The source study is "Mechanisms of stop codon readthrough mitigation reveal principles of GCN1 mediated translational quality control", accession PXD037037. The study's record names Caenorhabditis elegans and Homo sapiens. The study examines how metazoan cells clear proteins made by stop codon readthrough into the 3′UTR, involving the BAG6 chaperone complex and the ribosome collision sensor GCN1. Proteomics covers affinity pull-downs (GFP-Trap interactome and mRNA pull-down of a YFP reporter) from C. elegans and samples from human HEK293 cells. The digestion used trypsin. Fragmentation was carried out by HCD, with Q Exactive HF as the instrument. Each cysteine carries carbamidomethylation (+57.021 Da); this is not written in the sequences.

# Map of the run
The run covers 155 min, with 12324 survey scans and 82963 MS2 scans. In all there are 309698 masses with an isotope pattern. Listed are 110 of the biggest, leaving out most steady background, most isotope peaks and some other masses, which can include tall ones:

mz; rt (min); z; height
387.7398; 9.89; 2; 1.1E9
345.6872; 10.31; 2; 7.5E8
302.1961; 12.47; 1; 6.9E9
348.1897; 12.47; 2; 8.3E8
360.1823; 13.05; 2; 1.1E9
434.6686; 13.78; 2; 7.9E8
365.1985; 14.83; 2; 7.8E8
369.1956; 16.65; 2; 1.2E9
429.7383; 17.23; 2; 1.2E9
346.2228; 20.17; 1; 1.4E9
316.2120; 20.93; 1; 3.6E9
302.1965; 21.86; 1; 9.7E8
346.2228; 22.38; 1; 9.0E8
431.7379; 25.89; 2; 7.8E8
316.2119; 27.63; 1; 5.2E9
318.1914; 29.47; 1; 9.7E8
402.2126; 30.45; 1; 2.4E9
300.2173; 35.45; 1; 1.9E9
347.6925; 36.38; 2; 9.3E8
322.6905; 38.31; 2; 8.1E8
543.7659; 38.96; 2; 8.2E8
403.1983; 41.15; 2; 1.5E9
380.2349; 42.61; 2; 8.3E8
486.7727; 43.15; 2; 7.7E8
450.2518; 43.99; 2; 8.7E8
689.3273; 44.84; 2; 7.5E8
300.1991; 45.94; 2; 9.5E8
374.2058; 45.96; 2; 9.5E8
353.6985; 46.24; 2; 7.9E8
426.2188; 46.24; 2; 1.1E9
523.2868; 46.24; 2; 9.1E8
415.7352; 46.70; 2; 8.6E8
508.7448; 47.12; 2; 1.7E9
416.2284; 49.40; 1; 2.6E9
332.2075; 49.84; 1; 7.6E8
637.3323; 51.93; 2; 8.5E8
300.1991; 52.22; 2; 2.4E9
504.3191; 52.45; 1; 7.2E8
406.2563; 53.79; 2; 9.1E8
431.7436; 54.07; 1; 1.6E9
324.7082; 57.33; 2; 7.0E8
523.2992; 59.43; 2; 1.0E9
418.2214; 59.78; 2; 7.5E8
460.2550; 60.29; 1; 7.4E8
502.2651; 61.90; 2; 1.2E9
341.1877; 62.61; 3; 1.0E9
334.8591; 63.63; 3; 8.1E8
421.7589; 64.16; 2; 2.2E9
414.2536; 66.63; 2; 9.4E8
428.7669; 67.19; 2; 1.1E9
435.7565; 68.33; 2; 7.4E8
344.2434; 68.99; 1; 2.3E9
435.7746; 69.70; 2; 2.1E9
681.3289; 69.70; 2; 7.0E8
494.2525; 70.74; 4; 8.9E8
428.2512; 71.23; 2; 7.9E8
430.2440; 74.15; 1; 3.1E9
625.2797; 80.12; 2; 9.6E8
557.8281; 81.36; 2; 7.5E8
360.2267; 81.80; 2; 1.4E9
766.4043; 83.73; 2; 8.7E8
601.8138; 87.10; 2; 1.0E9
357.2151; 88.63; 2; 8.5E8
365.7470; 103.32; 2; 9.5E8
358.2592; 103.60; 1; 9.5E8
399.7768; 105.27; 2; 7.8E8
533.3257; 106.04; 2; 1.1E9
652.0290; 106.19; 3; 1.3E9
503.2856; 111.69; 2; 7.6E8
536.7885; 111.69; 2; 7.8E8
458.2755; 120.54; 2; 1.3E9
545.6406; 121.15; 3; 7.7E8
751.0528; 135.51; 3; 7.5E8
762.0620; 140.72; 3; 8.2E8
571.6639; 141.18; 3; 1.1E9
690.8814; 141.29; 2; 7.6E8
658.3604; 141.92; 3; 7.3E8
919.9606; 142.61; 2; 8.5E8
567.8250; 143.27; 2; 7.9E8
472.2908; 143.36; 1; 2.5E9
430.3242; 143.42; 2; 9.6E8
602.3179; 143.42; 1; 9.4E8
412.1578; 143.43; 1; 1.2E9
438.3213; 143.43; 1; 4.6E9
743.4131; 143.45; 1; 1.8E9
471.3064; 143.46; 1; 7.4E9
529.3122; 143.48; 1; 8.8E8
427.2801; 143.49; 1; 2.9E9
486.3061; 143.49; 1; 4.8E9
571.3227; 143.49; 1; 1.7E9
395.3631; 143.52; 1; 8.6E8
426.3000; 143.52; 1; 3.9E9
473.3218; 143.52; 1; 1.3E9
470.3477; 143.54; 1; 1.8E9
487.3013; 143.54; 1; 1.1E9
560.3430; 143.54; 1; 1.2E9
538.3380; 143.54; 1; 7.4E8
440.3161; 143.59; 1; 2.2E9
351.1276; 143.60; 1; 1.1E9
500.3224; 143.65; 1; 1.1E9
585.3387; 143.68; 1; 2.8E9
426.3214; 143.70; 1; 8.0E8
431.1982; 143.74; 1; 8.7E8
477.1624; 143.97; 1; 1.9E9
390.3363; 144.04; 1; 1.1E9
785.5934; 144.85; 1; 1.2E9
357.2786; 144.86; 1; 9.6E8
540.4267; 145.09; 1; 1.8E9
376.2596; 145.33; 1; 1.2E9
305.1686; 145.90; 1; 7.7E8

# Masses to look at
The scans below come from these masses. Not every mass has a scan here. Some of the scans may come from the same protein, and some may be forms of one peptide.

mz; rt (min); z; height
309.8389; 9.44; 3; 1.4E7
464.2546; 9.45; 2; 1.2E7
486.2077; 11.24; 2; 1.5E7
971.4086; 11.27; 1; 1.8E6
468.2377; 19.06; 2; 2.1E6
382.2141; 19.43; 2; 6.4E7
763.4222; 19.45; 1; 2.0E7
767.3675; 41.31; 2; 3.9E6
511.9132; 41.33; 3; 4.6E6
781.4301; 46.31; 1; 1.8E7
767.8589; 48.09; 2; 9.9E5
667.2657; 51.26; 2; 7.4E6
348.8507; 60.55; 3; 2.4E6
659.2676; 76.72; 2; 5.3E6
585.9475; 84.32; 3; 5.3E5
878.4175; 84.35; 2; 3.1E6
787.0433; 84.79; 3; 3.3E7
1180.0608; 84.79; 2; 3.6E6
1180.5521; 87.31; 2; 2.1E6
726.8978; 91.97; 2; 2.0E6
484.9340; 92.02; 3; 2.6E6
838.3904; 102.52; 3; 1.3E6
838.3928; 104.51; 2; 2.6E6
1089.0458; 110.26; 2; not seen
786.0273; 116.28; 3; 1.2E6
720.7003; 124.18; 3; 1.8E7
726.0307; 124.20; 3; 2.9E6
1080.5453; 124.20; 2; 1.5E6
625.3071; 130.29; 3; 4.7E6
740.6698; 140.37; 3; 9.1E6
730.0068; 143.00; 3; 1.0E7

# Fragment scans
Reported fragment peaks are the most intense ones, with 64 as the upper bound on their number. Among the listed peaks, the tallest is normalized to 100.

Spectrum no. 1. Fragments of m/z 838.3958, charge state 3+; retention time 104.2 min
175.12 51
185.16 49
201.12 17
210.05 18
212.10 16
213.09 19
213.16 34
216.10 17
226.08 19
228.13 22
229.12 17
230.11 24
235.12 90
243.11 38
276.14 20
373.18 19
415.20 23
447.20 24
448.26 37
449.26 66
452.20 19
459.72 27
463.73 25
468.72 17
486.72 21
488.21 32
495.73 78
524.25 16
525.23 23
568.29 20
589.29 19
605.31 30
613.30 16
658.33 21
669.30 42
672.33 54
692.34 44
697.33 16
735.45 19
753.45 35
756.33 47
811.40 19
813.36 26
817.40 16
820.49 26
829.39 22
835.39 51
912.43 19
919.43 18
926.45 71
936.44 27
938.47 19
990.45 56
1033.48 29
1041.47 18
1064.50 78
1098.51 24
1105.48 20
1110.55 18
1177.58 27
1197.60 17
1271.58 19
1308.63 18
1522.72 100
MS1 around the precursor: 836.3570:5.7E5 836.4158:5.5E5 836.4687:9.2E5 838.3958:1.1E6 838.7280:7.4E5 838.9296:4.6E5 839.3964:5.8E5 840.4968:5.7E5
Best match: RTDDALYTQIMVDPHSPSM(+15.99)YR at M+1
Chance of being right: 0.75
Could also be: RTDDALYTQIMVDPHSP(+15.99)SMYR at M+1 (confidence 0.20)
From: Peptidase_M13_N domain-containing protein (nep-17, O45569)
Annotated peaks for the leading candidate: y1+ at 175.12, int TQ-H2O at 212.10, int DP at 213.09, int TQ at 230.11, int PH at 235.12, y3++ at 243.11, b3+ at 373.18, y7++ at 447.20, b8-H2O++ at 459.72, y8-CH4SO++ at 463.73, b8++ at 468.72, y8-H2O++ at 486.72, b4+ at 488.21, y8++ at 495.73, b9-NH3++ at 524.25, b10++ at 589.29, y5-CH4SO+ at 605.31, y5+ at 669.30, b6+ at 672.33, y6-CH4SO+ at 692.34, y6+ at 756.33, y7-CH4SO+ at 829.39, b7+ at 835.39, y8-CH4SO+ at 926.45, b8+ at 936.44, y8+ at 990.45, y9-CH4SO+ at 1041.47, b9+ at 1064.50, y9+ at 1105.48, b10+ at 1177.58, y11-CH4SO+ at 1271.58, b11+ at 1308.63, b13+ at 1522.72

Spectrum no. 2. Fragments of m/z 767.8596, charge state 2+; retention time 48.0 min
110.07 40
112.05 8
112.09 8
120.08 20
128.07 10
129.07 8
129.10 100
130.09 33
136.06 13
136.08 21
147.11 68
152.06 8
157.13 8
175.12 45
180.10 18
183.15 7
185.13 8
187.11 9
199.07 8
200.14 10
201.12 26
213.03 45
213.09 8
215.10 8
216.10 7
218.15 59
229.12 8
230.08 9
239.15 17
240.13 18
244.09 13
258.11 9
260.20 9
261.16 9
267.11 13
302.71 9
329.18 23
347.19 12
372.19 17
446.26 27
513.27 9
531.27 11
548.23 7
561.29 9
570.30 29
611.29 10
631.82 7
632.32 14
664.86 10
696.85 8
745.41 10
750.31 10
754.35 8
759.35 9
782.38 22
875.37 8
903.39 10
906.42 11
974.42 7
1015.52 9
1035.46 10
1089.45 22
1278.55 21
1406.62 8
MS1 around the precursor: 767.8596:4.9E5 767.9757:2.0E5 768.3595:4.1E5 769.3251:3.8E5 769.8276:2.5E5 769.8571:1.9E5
Best match: KQDQ(+0.98)ECLADVEAK
Chance of being right: 0.50
From: Probable 4-aminobutyrate aminotransferase, mitochondrial (gta-1, Q21217), if the peptide is right
Annotated peaks: y1-H2O+ at 129.10, y1-NH3+ at 130.09, y1+ at 147.11, y2-H2O+ at 200.14, y2-NH3+ at 201.12, y2+ at 218.15, b2-H2O+ at 239.15, b2-NH3+ at 240.13, y3-H2O+ at 329.18, y3+ at 347.19, b3+ at 372.19, y4+ at 446.26, y5+ at 561.29, y6+ at 632.32, y7+ at 745.41, precursor-NH3++ at 759.35, b7+ at 903.39, b8+ at 974.42, b9+ at 1089.45, y11+ at 1278.55, y12+ at 1406.62

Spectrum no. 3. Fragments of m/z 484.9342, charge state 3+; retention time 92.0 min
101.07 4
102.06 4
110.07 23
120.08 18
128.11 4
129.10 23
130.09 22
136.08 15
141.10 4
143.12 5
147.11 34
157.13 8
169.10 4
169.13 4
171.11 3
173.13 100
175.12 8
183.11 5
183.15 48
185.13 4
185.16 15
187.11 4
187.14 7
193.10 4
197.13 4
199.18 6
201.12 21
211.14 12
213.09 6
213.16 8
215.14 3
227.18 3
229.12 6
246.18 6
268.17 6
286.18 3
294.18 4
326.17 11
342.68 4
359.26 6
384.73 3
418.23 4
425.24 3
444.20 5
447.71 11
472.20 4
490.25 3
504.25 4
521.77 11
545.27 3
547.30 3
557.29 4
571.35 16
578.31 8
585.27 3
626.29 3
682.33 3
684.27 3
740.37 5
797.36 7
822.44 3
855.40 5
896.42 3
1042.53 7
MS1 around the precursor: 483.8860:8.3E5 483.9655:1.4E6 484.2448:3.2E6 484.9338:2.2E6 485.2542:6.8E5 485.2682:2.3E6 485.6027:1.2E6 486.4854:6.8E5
Best match: SLPLGYNHPDLVK
Chance of being right: 0.99
From: Probable 4-aminobutyrate aminotransferase, mitochondrial (gta-1, Q21217)
Annotated peaks: H immonium at 110.07, y1-H2O+ at 129.10, y1-NH3+ at 130.09, Y immonium at 136.08, int LG-CO at 143.12, y1+ at 147.11, int LG at 171.11, a2+ at 173.13, b2-H2O+ at 183.11, int LP-CO at 183.15, int LV-CO at 185.16, b2+ at 201.12, int LP at 211.14, int PD at 213.09, int LV at 213.16, int DL at 229.12, y2+ at 246.18, int PLG at 268.17, y5++ at 286.18, int PDL at 326.17, y3+ at 359.26, int PDLV at 425.24, int GYNH at 472.20, b9++ at 490.25, y9++ at 521.77, int PLGYN at 545.27, y5+ at 571.35, y10++ at 578.31, int PLGYNH at 682.33, y7+ at 822.44, y9+ at 1042.53

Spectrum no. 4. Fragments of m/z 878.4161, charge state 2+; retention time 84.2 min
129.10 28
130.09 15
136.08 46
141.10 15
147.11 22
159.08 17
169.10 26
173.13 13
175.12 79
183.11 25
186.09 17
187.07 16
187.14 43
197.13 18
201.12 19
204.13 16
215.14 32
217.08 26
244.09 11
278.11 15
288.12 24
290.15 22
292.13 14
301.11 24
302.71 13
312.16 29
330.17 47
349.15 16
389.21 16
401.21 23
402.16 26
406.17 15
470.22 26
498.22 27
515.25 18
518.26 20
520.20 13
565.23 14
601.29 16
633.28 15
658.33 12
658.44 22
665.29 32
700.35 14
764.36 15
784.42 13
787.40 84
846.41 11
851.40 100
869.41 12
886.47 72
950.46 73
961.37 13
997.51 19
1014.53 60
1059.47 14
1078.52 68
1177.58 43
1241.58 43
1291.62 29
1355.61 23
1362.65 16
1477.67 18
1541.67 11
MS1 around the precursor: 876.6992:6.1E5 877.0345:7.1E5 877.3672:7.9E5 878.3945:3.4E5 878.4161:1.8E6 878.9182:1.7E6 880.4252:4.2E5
Best match: ITDANYQVSVM(+15.99)EVDR
Chance of being right: 0.99
From: Peptidase_M13_N domain-containing protein (nep-17, O45569)
Annotated peaks: Y immonium at 136.08, int DA-CO at 159.08, y1+ at 175.12, int AN at 186.09, int DA at 187.07, a2+ at 187.14, b2-H2O+ at 197.13, b2+ at 215.14, int TD at 217.08, int NY at 278.11, y2+ at 290.15, int YQ at 292.13, int DAN at 301.11, b3-H2O+ at 312.16, b3+ at 330.17, int ANY at 349.15, y3+ at 389.21, b4+ at 401.21, int TDAN at 402.16, int NYQ at 406.17, b5-NH3+ at 498.22, b5+ at 515.25, y4+ at 518.26, y5-CH4SO+ at 601.29, y5+ at 665.29, y6+ at 764.36, y7-CH4SO+ at 787.40, y7+ at 851.40, precursor-H2O++ at 869.41, y8-CH4SO+ at 886.47, y8+ at 950.46, y9-CH4SO+ at 1014.53, y9+ at 1078.52, y10-CH4SO+ at 1177.58, y10+ at 1241.58, y11-CH4SO+ at 1291.62, y11+ at 1355.61, y13+ at 1541.67

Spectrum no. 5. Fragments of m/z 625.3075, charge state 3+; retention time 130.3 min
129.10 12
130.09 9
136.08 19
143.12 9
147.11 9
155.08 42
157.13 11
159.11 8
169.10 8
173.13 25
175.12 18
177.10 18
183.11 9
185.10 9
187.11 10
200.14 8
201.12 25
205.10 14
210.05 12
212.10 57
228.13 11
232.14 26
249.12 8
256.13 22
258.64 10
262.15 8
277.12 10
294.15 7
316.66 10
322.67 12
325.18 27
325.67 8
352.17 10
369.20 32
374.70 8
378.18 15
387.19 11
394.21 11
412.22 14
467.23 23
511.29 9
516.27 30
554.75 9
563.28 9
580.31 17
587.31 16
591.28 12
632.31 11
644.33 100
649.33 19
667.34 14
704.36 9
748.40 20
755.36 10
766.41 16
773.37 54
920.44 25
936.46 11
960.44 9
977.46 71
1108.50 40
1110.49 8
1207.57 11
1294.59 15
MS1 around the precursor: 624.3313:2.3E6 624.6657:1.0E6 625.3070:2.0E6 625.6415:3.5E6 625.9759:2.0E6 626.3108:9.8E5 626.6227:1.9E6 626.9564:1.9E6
Best match: PGTPNLSVMGFEGAFHGR
Chance of being right: 0.99
From: Probable 4-aminobutyrate aminotransferase, mitochondrial (gta-1, Q21217)
Annotated peaks: b2+ at 155.08, int SV-CO at 159.11, int SV-H2O at 169.10, int LS-CO at 173.13, y1+ at 175.12, int GF-CO at 177.10, int LS-H2O at 183.11, y3++ at 185.10, int SV at 187.11, int LS at 201.12, int GF at 205.10, int PN at 212.10, a3+ at 228.13, y2+ at 232.14, int FE-CO at 249.12, b3+ at 256.13, y4++ at 258.64, int FE at 277.12, y5++ at 294.15, y6++ at 322.67, y3-NH3+ at 352.17, y3+ at 369.20, y7-H2O++ at 378.18, y7++ at 387.19, int PNLS at 412.22, b5+ at 467.23, int PNLSV at 511.29, y4+ at 516.27, y10++ at 554.75, b6-NH3+ at 563.28, b6+ at 580.31, y5+ at 587.31, y6+ at 644.33, b7-H2O+ at 649.33, b7+ at 667.34, b8-H2O+ at 748.40, y7-H2O+ at 755.36, b8+ at 766.41, y7+ at 773.37, y8+ at 920.44, b10-H2O+ at 936.46, y9-NH3+ at 960.44, y9+ at 977.46, y10+ at 1108.50, y11+ at 1207.57

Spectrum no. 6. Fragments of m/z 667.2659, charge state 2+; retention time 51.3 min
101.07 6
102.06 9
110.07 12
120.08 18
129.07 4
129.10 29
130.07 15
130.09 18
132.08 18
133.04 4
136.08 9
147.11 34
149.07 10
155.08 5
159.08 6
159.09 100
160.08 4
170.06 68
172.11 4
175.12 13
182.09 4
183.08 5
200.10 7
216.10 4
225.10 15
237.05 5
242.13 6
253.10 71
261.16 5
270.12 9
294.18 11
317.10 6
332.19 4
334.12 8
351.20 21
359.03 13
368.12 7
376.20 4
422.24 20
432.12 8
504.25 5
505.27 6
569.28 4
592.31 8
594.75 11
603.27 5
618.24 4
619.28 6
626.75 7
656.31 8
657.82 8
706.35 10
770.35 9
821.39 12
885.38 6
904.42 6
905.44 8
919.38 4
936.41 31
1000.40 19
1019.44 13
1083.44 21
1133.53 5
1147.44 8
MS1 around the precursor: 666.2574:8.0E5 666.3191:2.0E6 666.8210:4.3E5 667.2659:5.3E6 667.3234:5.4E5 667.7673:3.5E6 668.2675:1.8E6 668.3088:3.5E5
Best match: WM(+15.99)DDNSM(+15.99)AGFK
Chance of being right: 0.99
From: Peptidase_M13_N domain-containing protein (nep-17, O45569)
Annotated peaks: F immonium at 120.08, y1-H2O+ at 129.10, y1-NH3+ at 130.09, y1+ at 147.11, W immonium at 159.09, y2+ at 294.18, b2+ at 334.12, y3+ at 351.20, y4+ at 422.24, y5+ at 569.28, y6-CH4SO+ at 592.31, y6+ at 656.31, y7-CH4SO+ at 706.35, y7+ at 770.35, y8-CH4SO+ at 821.39, y8+ at 885.38, y9-CH4SO+ at 936.41, y9+ at 1000.40, y10-CH4SO+ at 1083.44, y10+ at 1147.44

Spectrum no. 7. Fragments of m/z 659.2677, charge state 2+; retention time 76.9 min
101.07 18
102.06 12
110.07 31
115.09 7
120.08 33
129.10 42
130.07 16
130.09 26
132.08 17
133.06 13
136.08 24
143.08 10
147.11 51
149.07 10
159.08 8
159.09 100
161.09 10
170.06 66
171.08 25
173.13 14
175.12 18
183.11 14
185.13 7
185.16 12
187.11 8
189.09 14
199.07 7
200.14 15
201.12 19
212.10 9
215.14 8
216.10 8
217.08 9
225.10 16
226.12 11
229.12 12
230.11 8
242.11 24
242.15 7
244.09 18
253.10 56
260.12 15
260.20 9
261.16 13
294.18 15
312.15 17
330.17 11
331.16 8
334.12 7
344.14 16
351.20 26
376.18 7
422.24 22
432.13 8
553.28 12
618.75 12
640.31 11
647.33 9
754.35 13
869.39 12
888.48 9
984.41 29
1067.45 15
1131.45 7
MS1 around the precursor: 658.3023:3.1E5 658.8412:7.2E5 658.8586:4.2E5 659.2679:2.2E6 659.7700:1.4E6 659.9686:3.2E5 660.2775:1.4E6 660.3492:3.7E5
Against scan 6, this peptide measures about 16.00 Da lighter. Shared peaks include scan 6's b2+, y1+, y2+, y3+ and y4+. Shifted by that mass: scan 6's y5+ to 553.28, y6+ to 640.31, y8+ to 869.39, y9+ to 984.41, y10+ to 1131.45.
Best match: WM(+15.99)DDNSMAGFK
Chance of being right: 0.99
From: Peptidase_M13_N domain-containing protein (nep-17, O45569)
Annotated peaks: F immonium at 120.08, y1-H2O+ at 129.10, y1-NH3+ at 130.09, y1+ at 147.11, W immonium at 159.09, y2+ at 294.18, b2+ at 334.12, y3+ at 351.20, y4+ at 422.24, y5+ at 553.28, y6+ at 640.31, y8+ at 869.39, y9+ at 984.41, y10-CH4SO+ at 1067.45, y10+ at 1131.45

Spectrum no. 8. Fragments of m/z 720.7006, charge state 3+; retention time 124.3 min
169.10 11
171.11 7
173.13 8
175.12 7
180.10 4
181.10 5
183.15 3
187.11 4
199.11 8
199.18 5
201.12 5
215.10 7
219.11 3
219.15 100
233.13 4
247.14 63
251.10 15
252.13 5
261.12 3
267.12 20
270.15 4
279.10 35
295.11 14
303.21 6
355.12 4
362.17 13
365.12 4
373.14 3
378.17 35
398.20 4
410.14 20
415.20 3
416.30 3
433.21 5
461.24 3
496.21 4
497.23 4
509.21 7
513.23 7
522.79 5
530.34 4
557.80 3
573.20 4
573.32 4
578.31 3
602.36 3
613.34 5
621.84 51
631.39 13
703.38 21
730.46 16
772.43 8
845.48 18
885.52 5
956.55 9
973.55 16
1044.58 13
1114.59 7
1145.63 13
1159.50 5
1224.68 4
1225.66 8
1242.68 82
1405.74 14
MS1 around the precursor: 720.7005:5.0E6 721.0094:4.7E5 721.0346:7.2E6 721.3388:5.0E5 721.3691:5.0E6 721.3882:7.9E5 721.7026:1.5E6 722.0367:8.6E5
Best match: VFVDYMYPTAQDVTNIRK
Chance of being right: 0.99
From: Peptidase_M13_N domain-containing protein (nep-17, O45569)
Annotated peaks: int PT-CO at 171.11, int VT-CO at 173.13, int PT-H2O at 181.10, int VD-CO at 187.11, int PT at 199.11, int VT at 201.12, int VD at 215.10, a2+ at 219.15, int YP-CO at 233.13, b2+ at 247.14, int DY-CO at 251.10, int PTA-H2O at 252.13, int YP at 261.12, int YM-CO at 267.12, int PTA at 270.15, int DY at 279.10, int YM at 295.11, y2+ at 303.21, int FVD at 362.17, int VDY at 378.17, int PTAQ at 398.20, int DYM at 410.14, y3+ at 416.30, int YPTA at 433.21, b4+ at 461.24, int VDYM at 509.21, int PTAQD at 513.23, y9++ at 522.79, y4+ at 530.34, int DYMY at 573.20, y10++ at 573.32, y11++ at 621.84, y5+ at 631.39, y12++ at 703.38, y6+ at 730.46, y7+ at 845.48, y8+ at 973.55, y9+ at 1044.58, y10+ at 1145.63, y11-H2O+ at 1224.68, y11-NH3+ at 1225.66, y11+ at 1242.68, y12+ at 1405.74

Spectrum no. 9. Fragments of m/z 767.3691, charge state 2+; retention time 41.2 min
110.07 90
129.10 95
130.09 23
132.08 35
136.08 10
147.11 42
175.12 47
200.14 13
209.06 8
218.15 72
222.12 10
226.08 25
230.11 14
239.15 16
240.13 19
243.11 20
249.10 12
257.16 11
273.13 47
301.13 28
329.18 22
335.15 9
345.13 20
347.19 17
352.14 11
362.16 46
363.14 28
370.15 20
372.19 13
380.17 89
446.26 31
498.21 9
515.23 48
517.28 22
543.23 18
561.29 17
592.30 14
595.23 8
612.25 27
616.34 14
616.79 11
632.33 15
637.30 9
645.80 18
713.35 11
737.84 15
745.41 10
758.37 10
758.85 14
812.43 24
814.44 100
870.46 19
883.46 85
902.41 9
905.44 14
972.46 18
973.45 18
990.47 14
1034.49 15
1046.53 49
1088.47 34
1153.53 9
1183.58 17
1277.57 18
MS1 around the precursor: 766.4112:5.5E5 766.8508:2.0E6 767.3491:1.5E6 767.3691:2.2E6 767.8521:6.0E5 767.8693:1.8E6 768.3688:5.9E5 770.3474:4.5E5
Best match: KQDQECLADVEAK
Chance of being right: 0.99
From: Probable 4-aminobutyrate aminotransferase, mitochondrial (gta-1, Q21217)
Annotated peaks: y1-H2O+ at 129.10, y1-NH3+ at 130.09, y1+ at 147.11, y2-H2O+ at 200.14, y2+ at 218.15, b2-H2O+ at 239.15, b2-NH3+ at 240.13, b2+ at 257.16, y3-H2O+ at 329.18, y3+ at 347.19, b3+ at 372.19, y4+ at 446.26, y5+ at 561.29, y6+ at 632.33, y7+ at 745.41, precursor-H2O++ at 758.37, precursor-NH3++ at 758.85, b7+ at 902.41, y8+ at 905.44, b8+ at 973.45, y9+ at 1034.49, b9+ at 1088.47, y11+ at 1277.57

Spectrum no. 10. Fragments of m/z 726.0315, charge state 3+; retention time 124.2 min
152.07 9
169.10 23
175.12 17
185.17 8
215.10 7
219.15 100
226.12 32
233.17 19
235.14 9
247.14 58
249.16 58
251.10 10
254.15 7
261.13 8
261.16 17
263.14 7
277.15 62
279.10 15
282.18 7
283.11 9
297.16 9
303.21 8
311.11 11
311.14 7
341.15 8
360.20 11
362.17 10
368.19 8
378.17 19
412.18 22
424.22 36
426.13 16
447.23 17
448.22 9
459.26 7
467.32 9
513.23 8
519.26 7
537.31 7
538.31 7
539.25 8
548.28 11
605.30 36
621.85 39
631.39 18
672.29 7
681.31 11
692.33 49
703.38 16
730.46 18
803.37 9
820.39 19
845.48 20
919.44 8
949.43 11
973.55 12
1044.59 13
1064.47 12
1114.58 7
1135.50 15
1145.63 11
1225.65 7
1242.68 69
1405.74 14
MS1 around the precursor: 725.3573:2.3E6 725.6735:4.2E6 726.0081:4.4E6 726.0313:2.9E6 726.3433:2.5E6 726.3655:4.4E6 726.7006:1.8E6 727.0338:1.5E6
Against scan 8, this peptide measures about 15.99 Da heavier. The peaks in common include scan 8's y7+, y8+, y9+, y10+, y11+, y11++, y12+ and y12++.
Best match: VFVDYM(+15.99)YPTAQDVTNIRK
Chance of being right: 0.99
From: Peptidase_M13_N domain-containing protein (nep-17, O45569)
Annotated peaks: a2+ at 219.15, b2+ at 247.14, y2+ at 303.21, int FVD at 362.17, int VDY at 378.17, int DYM(+15.99) at 426.13, int PTAQD at 513.23, y11++ at 621.85, y5+ at 631.39, y12++ at 703.38, y6+ at 730.46, y7+ at 845.48, y8+ at 973.55, y9+ at 1044.59, y10+ at 1145.63, y11-NH3+ at 1225.65, y11+ at 1242.68, y12+ at 1405.74
Likely interfering peptide: LYFLYDPQADEQSGTSGQR, charge 3, m/z 725.67; its peaks: y1+ at 175.12, b2+ at 277.15, y3+ at 360.20, b3+ at 424.22, y4+ at 447.23, b4+ at 537.31, y5+ at 548.28, y6+ at 605.30, y7+ at 692.33, y8+ at 820.39, y9+ at 949.43, y10+ at 1064.47, y11+ at 1135.50

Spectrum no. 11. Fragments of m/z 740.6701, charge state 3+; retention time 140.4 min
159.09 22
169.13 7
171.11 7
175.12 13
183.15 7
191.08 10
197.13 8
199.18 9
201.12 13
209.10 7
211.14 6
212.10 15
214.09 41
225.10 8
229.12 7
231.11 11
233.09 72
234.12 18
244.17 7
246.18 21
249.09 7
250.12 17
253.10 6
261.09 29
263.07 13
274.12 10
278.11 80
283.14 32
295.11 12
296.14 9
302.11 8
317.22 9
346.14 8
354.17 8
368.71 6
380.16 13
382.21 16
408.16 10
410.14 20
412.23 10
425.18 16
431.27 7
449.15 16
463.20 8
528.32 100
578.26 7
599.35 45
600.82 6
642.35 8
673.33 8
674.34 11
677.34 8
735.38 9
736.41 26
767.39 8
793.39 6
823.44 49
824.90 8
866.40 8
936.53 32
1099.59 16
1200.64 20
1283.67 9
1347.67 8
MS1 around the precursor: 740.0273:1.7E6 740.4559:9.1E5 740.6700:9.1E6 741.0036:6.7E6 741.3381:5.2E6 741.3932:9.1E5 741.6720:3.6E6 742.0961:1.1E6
Best match: YNFM(+15.99)DWM(+15.99)TYLSHAPNAVK
Chance of being right: 0.99
From: Peptidase_M13_N domain-containing protein (nep-17, O45569)
Annotated peaks: W immonium at 159.09, int AV at 171.11, int LS at 201.12, int HA at 209.10, int PN at 212.10, int SH at 225.10, y2+ at 246.18, int M(+15.99)T at 249.09, a2+ at 250.12, b2-NH3+ at 261.09, int M(+15.99)D at 263.07, int DW-CO at 274.12, b2+ at 278.11, int APN at 283.14, int FM(+15.99) at 295.11, int SHA at 296.14, int DW at 302.11, y3+ at 317.22, y7++ at 368.71, int PNAV at 382.21, b3-NH3+ at 408.16, int FM(+15.99)D at 410.14, y8++ at 412.23, b3+ at 425.18, y4+ at 431.27, int M(+15.99)DW at 449.15, y5+ at 528.32, y6+ at 599.35, y11++ at 600.82, y12++ at 674.34, y13-CH4SO++ at 735.38, y7+ at 736.41, y13++ at 767.39, y8+ at 823.44, y14++ at 824.90, y9+ at 936.53, y10+ at 1099.59, y11+ at 1200.64, y12-CH4SO+ at 1283.67, y12+ at 1347.67

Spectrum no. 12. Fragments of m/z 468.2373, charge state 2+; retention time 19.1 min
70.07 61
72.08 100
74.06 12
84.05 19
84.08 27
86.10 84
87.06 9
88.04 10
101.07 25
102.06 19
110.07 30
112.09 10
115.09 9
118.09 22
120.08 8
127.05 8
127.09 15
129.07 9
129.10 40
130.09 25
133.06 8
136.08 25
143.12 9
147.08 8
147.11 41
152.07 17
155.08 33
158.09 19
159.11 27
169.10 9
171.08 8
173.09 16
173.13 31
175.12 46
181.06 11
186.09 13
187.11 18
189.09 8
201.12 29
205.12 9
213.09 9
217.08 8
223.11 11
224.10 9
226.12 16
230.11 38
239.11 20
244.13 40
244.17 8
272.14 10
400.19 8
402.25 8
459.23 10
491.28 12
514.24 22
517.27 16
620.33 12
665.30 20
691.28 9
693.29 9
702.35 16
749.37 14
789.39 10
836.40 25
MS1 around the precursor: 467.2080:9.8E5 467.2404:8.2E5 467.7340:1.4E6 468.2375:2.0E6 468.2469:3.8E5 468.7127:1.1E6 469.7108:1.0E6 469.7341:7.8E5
Best match: VSEESGSLK
Chance of being right: 0.99
From: RING-type domain-containing protein (CELE_T20F5.7, P91483)
Annotated peaks: V immonium at 72.08, E-H2O immonium at 84.05, K-NH3 immonium at 84.08, L/I immonium at 86.10, E immonium at 102.06, y1-H2O+ at 129.10, y1-NH3+ at 130.09, y1+ at 147.11, a2+ at 159.11, b2-H2O+ at 169.10, b2+ at 187.11, precursor-H2O++ at 459.23, y5+ at 491.28, y6+ at 620.33, y7+ at 749.37, y8+ at 836.40

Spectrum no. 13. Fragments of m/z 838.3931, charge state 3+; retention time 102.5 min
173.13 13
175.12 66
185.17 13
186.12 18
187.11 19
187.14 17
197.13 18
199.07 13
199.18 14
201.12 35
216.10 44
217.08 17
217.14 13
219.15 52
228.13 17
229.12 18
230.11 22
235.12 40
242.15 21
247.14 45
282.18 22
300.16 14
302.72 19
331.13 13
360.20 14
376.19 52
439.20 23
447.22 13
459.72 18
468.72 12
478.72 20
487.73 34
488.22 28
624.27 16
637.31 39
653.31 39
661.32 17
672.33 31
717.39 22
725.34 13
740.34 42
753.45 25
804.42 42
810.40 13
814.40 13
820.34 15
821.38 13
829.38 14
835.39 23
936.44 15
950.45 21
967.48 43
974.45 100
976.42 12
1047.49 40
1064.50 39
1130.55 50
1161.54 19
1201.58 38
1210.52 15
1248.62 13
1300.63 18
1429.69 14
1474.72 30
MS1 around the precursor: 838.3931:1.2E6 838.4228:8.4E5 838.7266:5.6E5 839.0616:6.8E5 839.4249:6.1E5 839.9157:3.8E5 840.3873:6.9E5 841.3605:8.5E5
Best match: RTDDALYTQIM(+15.99)VDPHSPSMYR at M+1
Chance of being right: 0.99
From: Peptidase_M13_N domain-containing protein (nep-17, O45569)
Annotated peaks: y1+ at 175.12, y3++ at 235.12, int DAL at 300.16, y7++ at 439.20, b8-H2O++ at 459.72, b8++ at 468.72, y8-H2O++ at 478.72, y8++ at 487.73, b4+ at 488.22, y5+ at 653.31, b6+ at 672.33, y6+ at 740.34, b7+ at 835.39, b8+ at 936.44, y8+ at 974.45, b9-NH3+ at 1047.49, b9+ at 1064.50, b13-CH4SO+ at 1474.72

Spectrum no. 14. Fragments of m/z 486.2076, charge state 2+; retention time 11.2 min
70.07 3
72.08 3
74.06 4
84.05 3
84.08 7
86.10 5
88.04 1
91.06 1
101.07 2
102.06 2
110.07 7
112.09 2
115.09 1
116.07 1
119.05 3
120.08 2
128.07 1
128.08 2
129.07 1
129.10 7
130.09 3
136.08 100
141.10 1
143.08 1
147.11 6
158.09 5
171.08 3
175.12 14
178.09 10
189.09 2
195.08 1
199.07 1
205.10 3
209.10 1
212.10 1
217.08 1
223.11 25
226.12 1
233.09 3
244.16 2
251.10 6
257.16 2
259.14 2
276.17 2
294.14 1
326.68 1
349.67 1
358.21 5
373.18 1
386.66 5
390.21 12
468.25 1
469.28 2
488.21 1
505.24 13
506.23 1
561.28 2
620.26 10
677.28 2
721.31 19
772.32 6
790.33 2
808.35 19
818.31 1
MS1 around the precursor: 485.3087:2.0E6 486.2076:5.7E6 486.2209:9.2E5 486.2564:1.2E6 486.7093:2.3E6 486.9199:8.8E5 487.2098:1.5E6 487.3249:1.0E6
Best match: YSTDDNTR
Chance of being right: 0.99
From: Peptidase_M13_N domain-containing protein (nep-17, O45569)
Annotated peaks: T immonium at 74.06, D immonium at 88.04, R-NH3 immonium at 112.09, Y immonium at 136.08, y1-NH3+ at 158.09, int ST-H2O at 171.08, y1+ at 175.12, int ST at 189.09, int TD-H2O at 199.07, int TD at 217.08, a2+ at 223.11, b2-H2O+ at 233.09, b2+ at 251.10, y2-NH3+ at 259.14, y2+ at 276.17, y3-NH3+ at 373.18, y3+ at 390.21, y4-NH3+ at 488.21, y4+ at 505.24, y5+ at 620.26, y6+ at 721.31, y7-H2O+ at 790.33, y7+ at 808.35

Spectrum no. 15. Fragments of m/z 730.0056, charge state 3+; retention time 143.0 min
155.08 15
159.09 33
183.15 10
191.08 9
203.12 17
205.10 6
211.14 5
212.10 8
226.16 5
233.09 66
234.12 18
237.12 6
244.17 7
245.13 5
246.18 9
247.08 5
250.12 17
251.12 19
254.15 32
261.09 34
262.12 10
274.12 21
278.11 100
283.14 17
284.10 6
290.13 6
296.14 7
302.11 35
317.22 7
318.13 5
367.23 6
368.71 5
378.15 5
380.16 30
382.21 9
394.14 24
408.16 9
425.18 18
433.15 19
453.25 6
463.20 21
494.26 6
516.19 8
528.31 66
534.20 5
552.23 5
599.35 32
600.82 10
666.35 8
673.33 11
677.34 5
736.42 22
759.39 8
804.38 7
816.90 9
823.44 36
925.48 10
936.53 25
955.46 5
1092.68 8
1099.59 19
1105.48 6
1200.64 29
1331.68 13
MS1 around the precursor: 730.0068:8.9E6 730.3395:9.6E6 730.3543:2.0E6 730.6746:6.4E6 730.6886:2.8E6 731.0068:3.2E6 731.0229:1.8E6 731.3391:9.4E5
Against scan 11, the neutral mass is about 31.99 Da lighter. The peaks in common include that scan's y6+, y7+, y7++, y8+, y9+, y10+, y11+ and y11++.
Best match: YNFMDWMTYLSHAPNAVK
Chance of being right: 0.99
From: Peptidase_M13_N domain-containing protein (nep-17, O45569)
Annotated peaks: W immonium at 159.09, int PN at 212.10, int NF-CO at 234.12, y2+ at 246.18, int MD at 247.08, a2+ at 250.12, b2-NH3+ at 261.09, int NF at 262.12, int DW-CO at 274.12, b2+ at 278.11, int APN at 283.14, int WM-CO at 290.13, int SHA at 296.14, int DW at 302.11, y3+ at 317.22, int WM at 318.13, y7++ at 368.71, int PNAV at 382.21, int FMD at 394.14, b3-NH3+ at 408.16, b3+ at 425.18, int MDW at 433.15, y5+ at 528.31, int DWMT at 534.20, y6+ at 599.35, y11++ at 600.82, y12++ at 666.35, y7+ at 736.42, y13++ at 759.39, y14++ at 816.90, y8+ at 823.44, y9+ at 936.53, y10+ at 1099.59, y11+ at 1200.64, y12+ at 1331.68

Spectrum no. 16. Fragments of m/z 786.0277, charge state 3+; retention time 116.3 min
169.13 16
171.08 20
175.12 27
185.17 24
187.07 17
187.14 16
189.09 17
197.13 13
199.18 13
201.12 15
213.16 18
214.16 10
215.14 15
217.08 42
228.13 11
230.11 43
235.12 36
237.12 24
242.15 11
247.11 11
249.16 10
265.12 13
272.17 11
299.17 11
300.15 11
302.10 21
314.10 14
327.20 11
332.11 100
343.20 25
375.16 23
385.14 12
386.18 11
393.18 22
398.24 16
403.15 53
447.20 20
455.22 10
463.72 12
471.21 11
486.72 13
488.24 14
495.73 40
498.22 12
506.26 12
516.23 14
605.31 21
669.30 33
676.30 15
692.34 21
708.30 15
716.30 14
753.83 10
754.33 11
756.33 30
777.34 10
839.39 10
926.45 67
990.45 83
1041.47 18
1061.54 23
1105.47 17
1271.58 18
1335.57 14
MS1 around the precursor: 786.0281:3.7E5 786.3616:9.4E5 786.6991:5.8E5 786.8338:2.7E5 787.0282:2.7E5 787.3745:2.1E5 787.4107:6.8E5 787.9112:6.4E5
Best match: TDDALYTQIMVDPHSPSM(+15.99)YR
Chance of being right: 0.99
From: Peptidase_M13_N domain-containing protein (nep-17, O45569)
Annotated peaks: y1+ at 175.12, int DA at 187.07, a2+ at 189.09, int QI-CO at 214.16, b2+ at 217.08, int TQ at 230.11, int PH at 235.12, int YT-CO at 237.12, int QI at 242.15, int YT-H2O at 247.11, int YT at 265.12, int DAL at 300.15, int DDA at 302.10, b3-H2O+ at 314.10, b3+ at 332.11, int TQI at 343.20, b4-H2O+ at 385.14, int YTQ at 393.18, b4+ at 403.15, y7++ at 447.20, y8-CH4SO++ at 463.72, y8-H2O++ at 486.72, a5+ at 488.24, y8++ at 495.73, b5-H2O+ at 498.22, int LYTQ at 506.26, b5+ at 516.23, y5-CH4SO+ at 605.31, y5+ at 669.30, y6-CH4SO+ at 692.34, y6+ at 756.33, y14++ at 839.39, y8-CH4SO+ at 926.45, y8+ at 990.45, y9+ at 1105.47, y11-CH4SO+ at 1271.58, y11+ at 1335.57

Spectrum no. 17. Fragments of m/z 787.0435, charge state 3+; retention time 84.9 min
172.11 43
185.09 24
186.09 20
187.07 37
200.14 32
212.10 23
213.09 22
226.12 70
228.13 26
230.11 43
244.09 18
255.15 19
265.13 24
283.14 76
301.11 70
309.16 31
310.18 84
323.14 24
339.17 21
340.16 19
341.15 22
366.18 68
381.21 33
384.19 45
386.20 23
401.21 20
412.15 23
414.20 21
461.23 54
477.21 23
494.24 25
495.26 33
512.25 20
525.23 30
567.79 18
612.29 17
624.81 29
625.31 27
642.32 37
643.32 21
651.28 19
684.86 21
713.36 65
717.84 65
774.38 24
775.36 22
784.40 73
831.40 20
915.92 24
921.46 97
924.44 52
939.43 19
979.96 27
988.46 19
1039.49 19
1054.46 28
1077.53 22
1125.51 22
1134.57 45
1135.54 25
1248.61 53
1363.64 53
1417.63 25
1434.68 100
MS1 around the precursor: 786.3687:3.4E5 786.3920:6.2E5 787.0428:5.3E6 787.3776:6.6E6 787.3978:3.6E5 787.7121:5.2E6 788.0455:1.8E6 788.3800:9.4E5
Best match: GPQTQGENIADNGGVHAAFNAYK
Chance of being right: 0.99
From: Peptidase_M13_N domain-containing protein (nep-17, O45569)
Annotated peaks: int QG at 186.09, int GE at 187.07, int NI-CO at 200.14, int QT-H2O at 212.10, int PQ at 226.12, int NI at 228.13, int QT at 230.11, int EN at 244.09, a3+ at 255.15, b3-H2O+ at 265.13, b3+ at 283.14, int GEN at 301.11, y2+ at 310.18, b4-H2O+ at 366.18, y3+ at 381.21, b4+ at 384.19, int GENI at 414.20, y8++ at 461.23, b5-H2O+ at 494.24, y4+ at 495.26, b5+ at 512.25, y11++ at 567.79, y12++ at 624.81, y5-NH3+ at 625.31, y5+ at 642.32, y6+ at 713.36, y14++ at 717.84, y15++ at 774.38, y7+ at 784.40, y16++ at 831.40, y18-NH3++ at 915.92, y8+ at 921.46, y18++ at 924.44, y19-NH3++ at 979.96, y19++ at 988.46, y10+ at 1077.53, y11+ at 1134.57, y12+ at 1248.61, y13+ at 1363.64, y14-NH3+ at 1417.63, y14+ at 1434.68

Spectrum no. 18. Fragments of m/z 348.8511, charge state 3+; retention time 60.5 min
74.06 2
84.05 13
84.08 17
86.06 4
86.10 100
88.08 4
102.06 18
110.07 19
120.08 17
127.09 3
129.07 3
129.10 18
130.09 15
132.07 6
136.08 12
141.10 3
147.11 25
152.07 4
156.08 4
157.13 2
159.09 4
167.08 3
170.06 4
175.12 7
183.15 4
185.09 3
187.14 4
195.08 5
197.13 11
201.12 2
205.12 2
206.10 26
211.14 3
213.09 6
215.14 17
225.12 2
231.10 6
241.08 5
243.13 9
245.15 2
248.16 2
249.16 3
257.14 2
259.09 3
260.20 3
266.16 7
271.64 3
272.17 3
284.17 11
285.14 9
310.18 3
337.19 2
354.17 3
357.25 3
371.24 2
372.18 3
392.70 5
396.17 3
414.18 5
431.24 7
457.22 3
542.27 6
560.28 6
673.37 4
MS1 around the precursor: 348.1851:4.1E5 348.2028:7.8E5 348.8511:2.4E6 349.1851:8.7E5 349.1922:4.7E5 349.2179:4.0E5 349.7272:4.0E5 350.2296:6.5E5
Best match: LEELEFHK
Chance of being right: 0.99
From: RING-type domain-containing protein (CELE_T20F5.7, P91483)
Annotated peaks: y1++ at 74.06, E-H2O immonium at 84.05, K-NH3 immonium at 84.08, L/I immonium at 86.10, E immonium at 102.06, H immonium at 110.07, F immonium at 120.08, y1-H2O+ at 129.10, y1-NH3+ at 130.09, y1+ at 147.11, a2+ at 215.14, b2-H2O+ at 225.12, int EE-CO at 231.10, int EE-H2O at 241.08, b2+ at 243.13, int FH-CO at 257.14, int EE at 259.09, y2-H2O+ at 266.16, y4-H2O++ at 271.64, y2+ at 284.17, int FH at 285.14, y5++ at 337.19, b3-H2O+ at 354.17, b3+ at 372.18, y6-H2O++ at 392.70, int EFH-H2O at 396.17, int EFH at 414.18, y3+ at 431.24, y7-H2O++ at 457.22, y4-H2O+ at 542.27, y4+ at 560.28, y5+ at 673.37

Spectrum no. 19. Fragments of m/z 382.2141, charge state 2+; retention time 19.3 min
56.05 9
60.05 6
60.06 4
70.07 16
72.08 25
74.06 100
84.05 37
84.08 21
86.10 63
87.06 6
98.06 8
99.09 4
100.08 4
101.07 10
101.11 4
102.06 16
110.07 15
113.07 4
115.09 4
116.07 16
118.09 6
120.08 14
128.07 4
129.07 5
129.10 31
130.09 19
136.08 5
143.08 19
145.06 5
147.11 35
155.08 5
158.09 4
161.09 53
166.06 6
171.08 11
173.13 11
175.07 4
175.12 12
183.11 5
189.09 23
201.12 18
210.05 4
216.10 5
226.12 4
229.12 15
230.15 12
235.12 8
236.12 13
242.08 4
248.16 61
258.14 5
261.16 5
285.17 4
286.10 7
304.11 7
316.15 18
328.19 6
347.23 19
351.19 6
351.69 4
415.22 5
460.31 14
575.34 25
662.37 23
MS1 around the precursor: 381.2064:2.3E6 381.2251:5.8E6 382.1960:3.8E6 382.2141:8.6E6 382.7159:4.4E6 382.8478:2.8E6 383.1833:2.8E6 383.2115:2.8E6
Best match: TSDLVTK
Chance of being right: 0.99
From: Peptidase_M13_N domain-containing protein (nep-17, O45569)
Annotated peaks: S immonium at 60.05, V immonium at 72.08, a1+ at 74.06, K-NH3 immonium at 84.08, L/I immonium at 86.10, K immonium at 101.11, y1-H2O+ at 129.10, y1-NH3+ at 130.09, y1+ at 147.11, a2+ at 161.09, b2-H2O+ at 171.08, int VT-CO at 173.13, int VT-H2O at 183.11, b2+ at 189.09, int VT at 201.12, int DL at 229.12, y2-H2O+ at 230.15, y2+ at 248.16, b3-H2O+ at 286.10, b3+ at 304.11, int SDL at 316.15, int DLV at 328.19, y3+ at 347.23, int SDLV at 415.22, y4+ at 460.31, y5+ at 575.34, y6+ at 662.37

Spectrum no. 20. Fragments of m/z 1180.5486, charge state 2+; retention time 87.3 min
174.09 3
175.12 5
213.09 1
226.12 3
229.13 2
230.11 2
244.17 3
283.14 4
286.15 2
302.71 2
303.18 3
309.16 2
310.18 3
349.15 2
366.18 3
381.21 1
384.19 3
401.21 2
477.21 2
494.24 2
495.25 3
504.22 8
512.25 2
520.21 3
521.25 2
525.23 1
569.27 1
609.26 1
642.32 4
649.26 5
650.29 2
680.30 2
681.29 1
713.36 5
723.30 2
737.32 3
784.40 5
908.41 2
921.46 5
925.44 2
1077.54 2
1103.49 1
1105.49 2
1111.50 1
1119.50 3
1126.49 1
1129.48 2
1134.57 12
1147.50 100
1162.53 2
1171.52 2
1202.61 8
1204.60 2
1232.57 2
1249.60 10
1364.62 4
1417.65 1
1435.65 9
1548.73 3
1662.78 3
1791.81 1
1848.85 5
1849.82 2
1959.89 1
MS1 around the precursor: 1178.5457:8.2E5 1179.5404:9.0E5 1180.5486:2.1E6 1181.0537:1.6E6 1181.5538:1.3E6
Relative to scan 17, this peptide measures about 0.97 Da heavier. Shared peaks include scan 17's y3+, y4+, y5+, y6+, y7+, y8+, y10+ and y11+. Shifted by that mass: scan 17's y12+ to 1249.60, y13+ to 1364.62, y14+ to 1435.65.
Best match: GPQTQGENIADN(+0.98)GGVHAAFNAYK
Chance of being right: 0.99
From: Peptidase_M13_N domain-containing protein (nep-17, O45569)
Annotated peaks: b3+ at 283.14, y2+ at 310.18, int NAY at 349.15, b4-H2O+ at 366.18, y3+ at 381.21, b4+ at 384.19, b5-H2O+ at 494.24, y4+ at 495.25, b5+ at 512.25, b6+ at 569.27, y5+ at 642.32, b7-H2O+ at 680.30, b7-NH3+ at 681.29, y6+ at 713.36, y7+ at 784.40, b9-NH3+ at 908.41, y8+ at 921.46, b9+ at 925.44, y10+ at 1077.54, b11+ at 1111.50, y11+ at 1134.57, y12-NH3+ at 1232.57, y12+ at 1249.60, y13+ at 1364.62, y14-H2O+ at 1417.65, y14+ at 1435.65, y15+ at 1548.73, y16+ at 1662.78, y17+ at 1791.81, y18+ at 1848.85, y19-NH3+ at 1959.89

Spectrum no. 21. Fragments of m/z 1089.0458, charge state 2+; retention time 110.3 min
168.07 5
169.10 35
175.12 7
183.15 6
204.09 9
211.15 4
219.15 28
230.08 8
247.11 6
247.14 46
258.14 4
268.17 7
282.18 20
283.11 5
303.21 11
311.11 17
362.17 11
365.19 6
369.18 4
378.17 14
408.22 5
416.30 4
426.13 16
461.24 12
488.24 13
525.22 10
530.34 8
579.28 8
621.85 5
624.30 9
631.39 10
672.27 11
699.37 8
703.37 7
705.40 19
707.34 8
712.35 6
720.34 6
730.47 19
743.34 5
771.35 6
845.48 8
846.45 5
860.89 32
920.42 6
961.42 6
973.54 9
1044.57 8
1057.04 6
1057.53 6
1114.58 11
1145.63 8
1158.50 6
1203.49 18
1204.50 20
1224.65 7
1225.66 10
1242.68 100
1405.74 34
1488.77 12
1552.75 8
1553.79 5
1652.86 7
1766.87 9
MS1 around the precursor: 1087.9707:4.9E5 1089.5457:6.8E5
Best match: VFVDYM(+15.99)YPTAQDVTNIRK at M+1
Chance of being right: 0.99
From: Peptidase_M13_N domain-containing protein (nep-17, O45569)
Annotated peaks: a2+ at 219.15, b2+ at 247.14, int YM(+15.99)-CO at 283.11, y2+ at 303.21, int YM(+15.99) at 311.11, int FVD at 362.17, int VDY at 378.17, y3+ at 416.30, int DYM(+15.99) at 426.13, b4+ at 461.24, y4+ at 530.34, y11++ at 621.85, b5+ at 624.30, y5+ at 631.39, y12++ at 703.37, b6-CH4SO+ at 707.34, y6+ at 730.47, a6+ at 743.34, b6+ at 771.35, y7+ at 845.48, y8+ at 973.54, y9+ at 1044.57, y10+ at 1145.63, y11-H2O+ at 1224.65, y11-NH3+ at 1225.66, y11+ at 1242.68, y12+ at 1405.74, y13+ at 1552.75, y15-CH4SO+ at 1766.87

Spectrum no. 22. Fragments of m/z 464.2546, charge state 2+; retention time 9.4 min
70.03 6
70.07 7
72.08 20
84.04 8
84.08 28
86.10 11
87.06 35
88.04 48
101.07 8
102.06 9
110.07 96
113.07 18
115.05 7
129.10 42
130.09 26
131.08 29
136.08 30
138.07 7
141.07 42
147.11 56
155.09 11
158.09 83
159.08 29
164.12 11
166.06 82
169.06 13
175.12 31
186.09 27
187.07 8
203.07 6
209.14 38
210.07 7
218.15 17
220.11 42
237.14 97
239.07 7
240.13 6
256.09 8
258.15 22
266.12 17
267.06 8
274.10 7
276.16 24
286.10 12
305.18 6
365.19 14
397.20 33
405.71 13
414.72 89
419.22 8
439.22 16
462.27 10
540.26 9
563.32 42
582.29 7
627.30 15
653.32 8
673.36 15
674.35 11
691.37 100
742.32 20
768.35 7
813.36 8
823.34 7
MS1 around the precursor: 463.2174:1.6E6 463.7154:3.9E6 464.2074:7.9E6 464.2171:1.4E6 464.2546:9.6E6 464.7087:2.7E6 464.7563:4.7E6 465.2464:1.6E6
Best match: VHQTTSVR
Chance of being right: 0.98
From: Probable 4-aminobutyrate aminotransferase, mitochondrial (gta-1, Q21217)
Annotated peaks: V immonium at 72.08, Q-NH3 immonium at 84.04, Q immonium at 101.07, H immonium at 110.07, y1-NH3+ at 158.09, y1+ at 175.12, a2+ at 209.14, b2+ at 237.14, int HQ at 266.12, b3+ at 365.19, y7-H2O++ at 405.71, y7++ at 414.72, y4+ at 462.27, y5+ at 563.32, y6-H2O+ at 673.36, y6-NH3+ at 674.35, y6+ at 691.37
Likely interfering peptide: NADSTYEK, charge 2, m/z 464.21; its peaks: y1+ at 147.11, b2+ at 186.09, y2+ at 276.16, y3+ at 439.22, y4+ at 540.26, y5+ at 627.30, y6+ at 742.32, y7+ at 813.36

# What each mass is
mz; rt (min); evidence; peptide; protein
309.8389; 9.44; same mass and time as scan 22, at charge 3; VHQTTSVR; gta-1
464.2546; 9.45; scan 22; VHQTTSVR; gta-1
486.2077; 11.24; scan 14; YSTDDNTR; nep-17
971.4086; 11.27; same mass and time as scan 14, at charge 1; YSTDDNTR; nep-17
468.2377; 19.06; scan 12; VSEESGSLK; RING-type domain-containing protein (P91483)
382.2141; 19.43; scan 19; TSDLVTK; nep-17
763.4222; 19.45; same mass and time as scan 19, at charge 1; TSDLVTK; nep-17
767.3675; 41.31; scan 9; KQDQECLADVEAK; gta-1
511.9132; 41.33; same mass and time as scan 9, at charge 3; KQDQECLADVEAK; gta-1
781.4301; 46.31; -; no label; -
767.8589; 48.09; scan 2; KQDQ(+0.98)ECLADVEAK (only a guess); gta-1, if the peptide is right
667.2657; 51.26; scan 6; WM(+15.99)DDNSM(+15.99)AGFK; nep-17
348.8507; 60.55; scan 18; LEELEFHK; RING-type domain-containing protein (P91483)
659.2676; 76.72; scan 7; WM(+15.99)DDNSMAGFK; nep-17
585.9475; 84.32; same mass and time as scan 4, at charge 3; ITDANYQVSVM(+15.99)EVDR; nep-17
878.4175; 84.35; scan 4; ITDANYQVSVM(+15.99)EVDR; nep-17
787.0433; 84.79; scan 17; GPQTQGENIADNGGVHAAFNAYK; nep-17
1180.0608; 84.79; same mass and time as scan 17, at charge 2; GPQTQGENIADNGGVHAAFNAYK; nep-17
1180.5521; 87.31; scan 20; GPQTQGENIADN(+0.98)GGVHAAFNAYK; nep-17
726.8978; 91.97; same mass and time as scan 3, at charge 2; SLPLGYNHPDLVK; gta-1
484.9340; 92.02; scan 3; SLPLGYNHPDLVK; gta-1
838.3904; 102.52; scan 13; RTDDALYTQIM(+15.99)VDPHSPSMYR at M+1; nep-17
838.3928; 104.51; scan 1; RTDDALYTQIMVDPHSPSM(+15.99)YR at M+1 (site uncertain); nep-17
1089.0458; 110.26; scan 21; VFVDYM(+15.99)YPTAQDVTNIRK at M+1; nep-17
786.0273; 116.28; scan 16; TDDALYTQIMVDPHSPSM(+15.99)YR; nep-17
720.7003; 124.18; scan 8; VFVDYMYPTAQDVTNIRK; nep-17
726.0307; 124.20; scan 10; VFVDYM(+15.99)YPTAQDVTNIRK; nep-17
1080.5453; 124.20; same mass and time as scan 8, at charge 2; VFVDYMYPTAQDVTNIRK; nep-17
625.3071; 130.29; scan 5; PGTPNLSVMGFEGAFHGR; gta-1
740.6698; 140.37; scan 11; YNFM(+15.99)DWM(+15.99)TYLSHAPNAVK; nep-17
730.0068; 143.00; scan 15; YNFMDWMTYLSHAPNAVK; nep-17

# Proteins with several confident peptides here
- Scans 1, 4, 6, 7, 8, 10, 11, 13, 14, 15, 16, 17, 19, 20 and 21: 9 peptides of Peptidase_M13_N domain-containing protein (nep-17, O45569). These scans cover residues 1096-1103, 1115-1139, 1142-1156, 1246-1263, 1432-1442, 1470-1492 and 1531-1551 of its 1589 residues.
- Scans 3, 5, 9 and 22: 4 peptides of Probable 4-aminobutyrate aminotransferase, mitochondrial (gta-1, Q21217). These scans cover residues 49-56, 86-98, 187-204 and 248-260 of its 483 residues. Scan 2 may belong here too.
- Scans 12 and 18: 2 peptides of RING-type domain-containing protein (CELE_T20F5.7, P91483). These scans cover residues 212-219 and 225-233 of its 294 residues.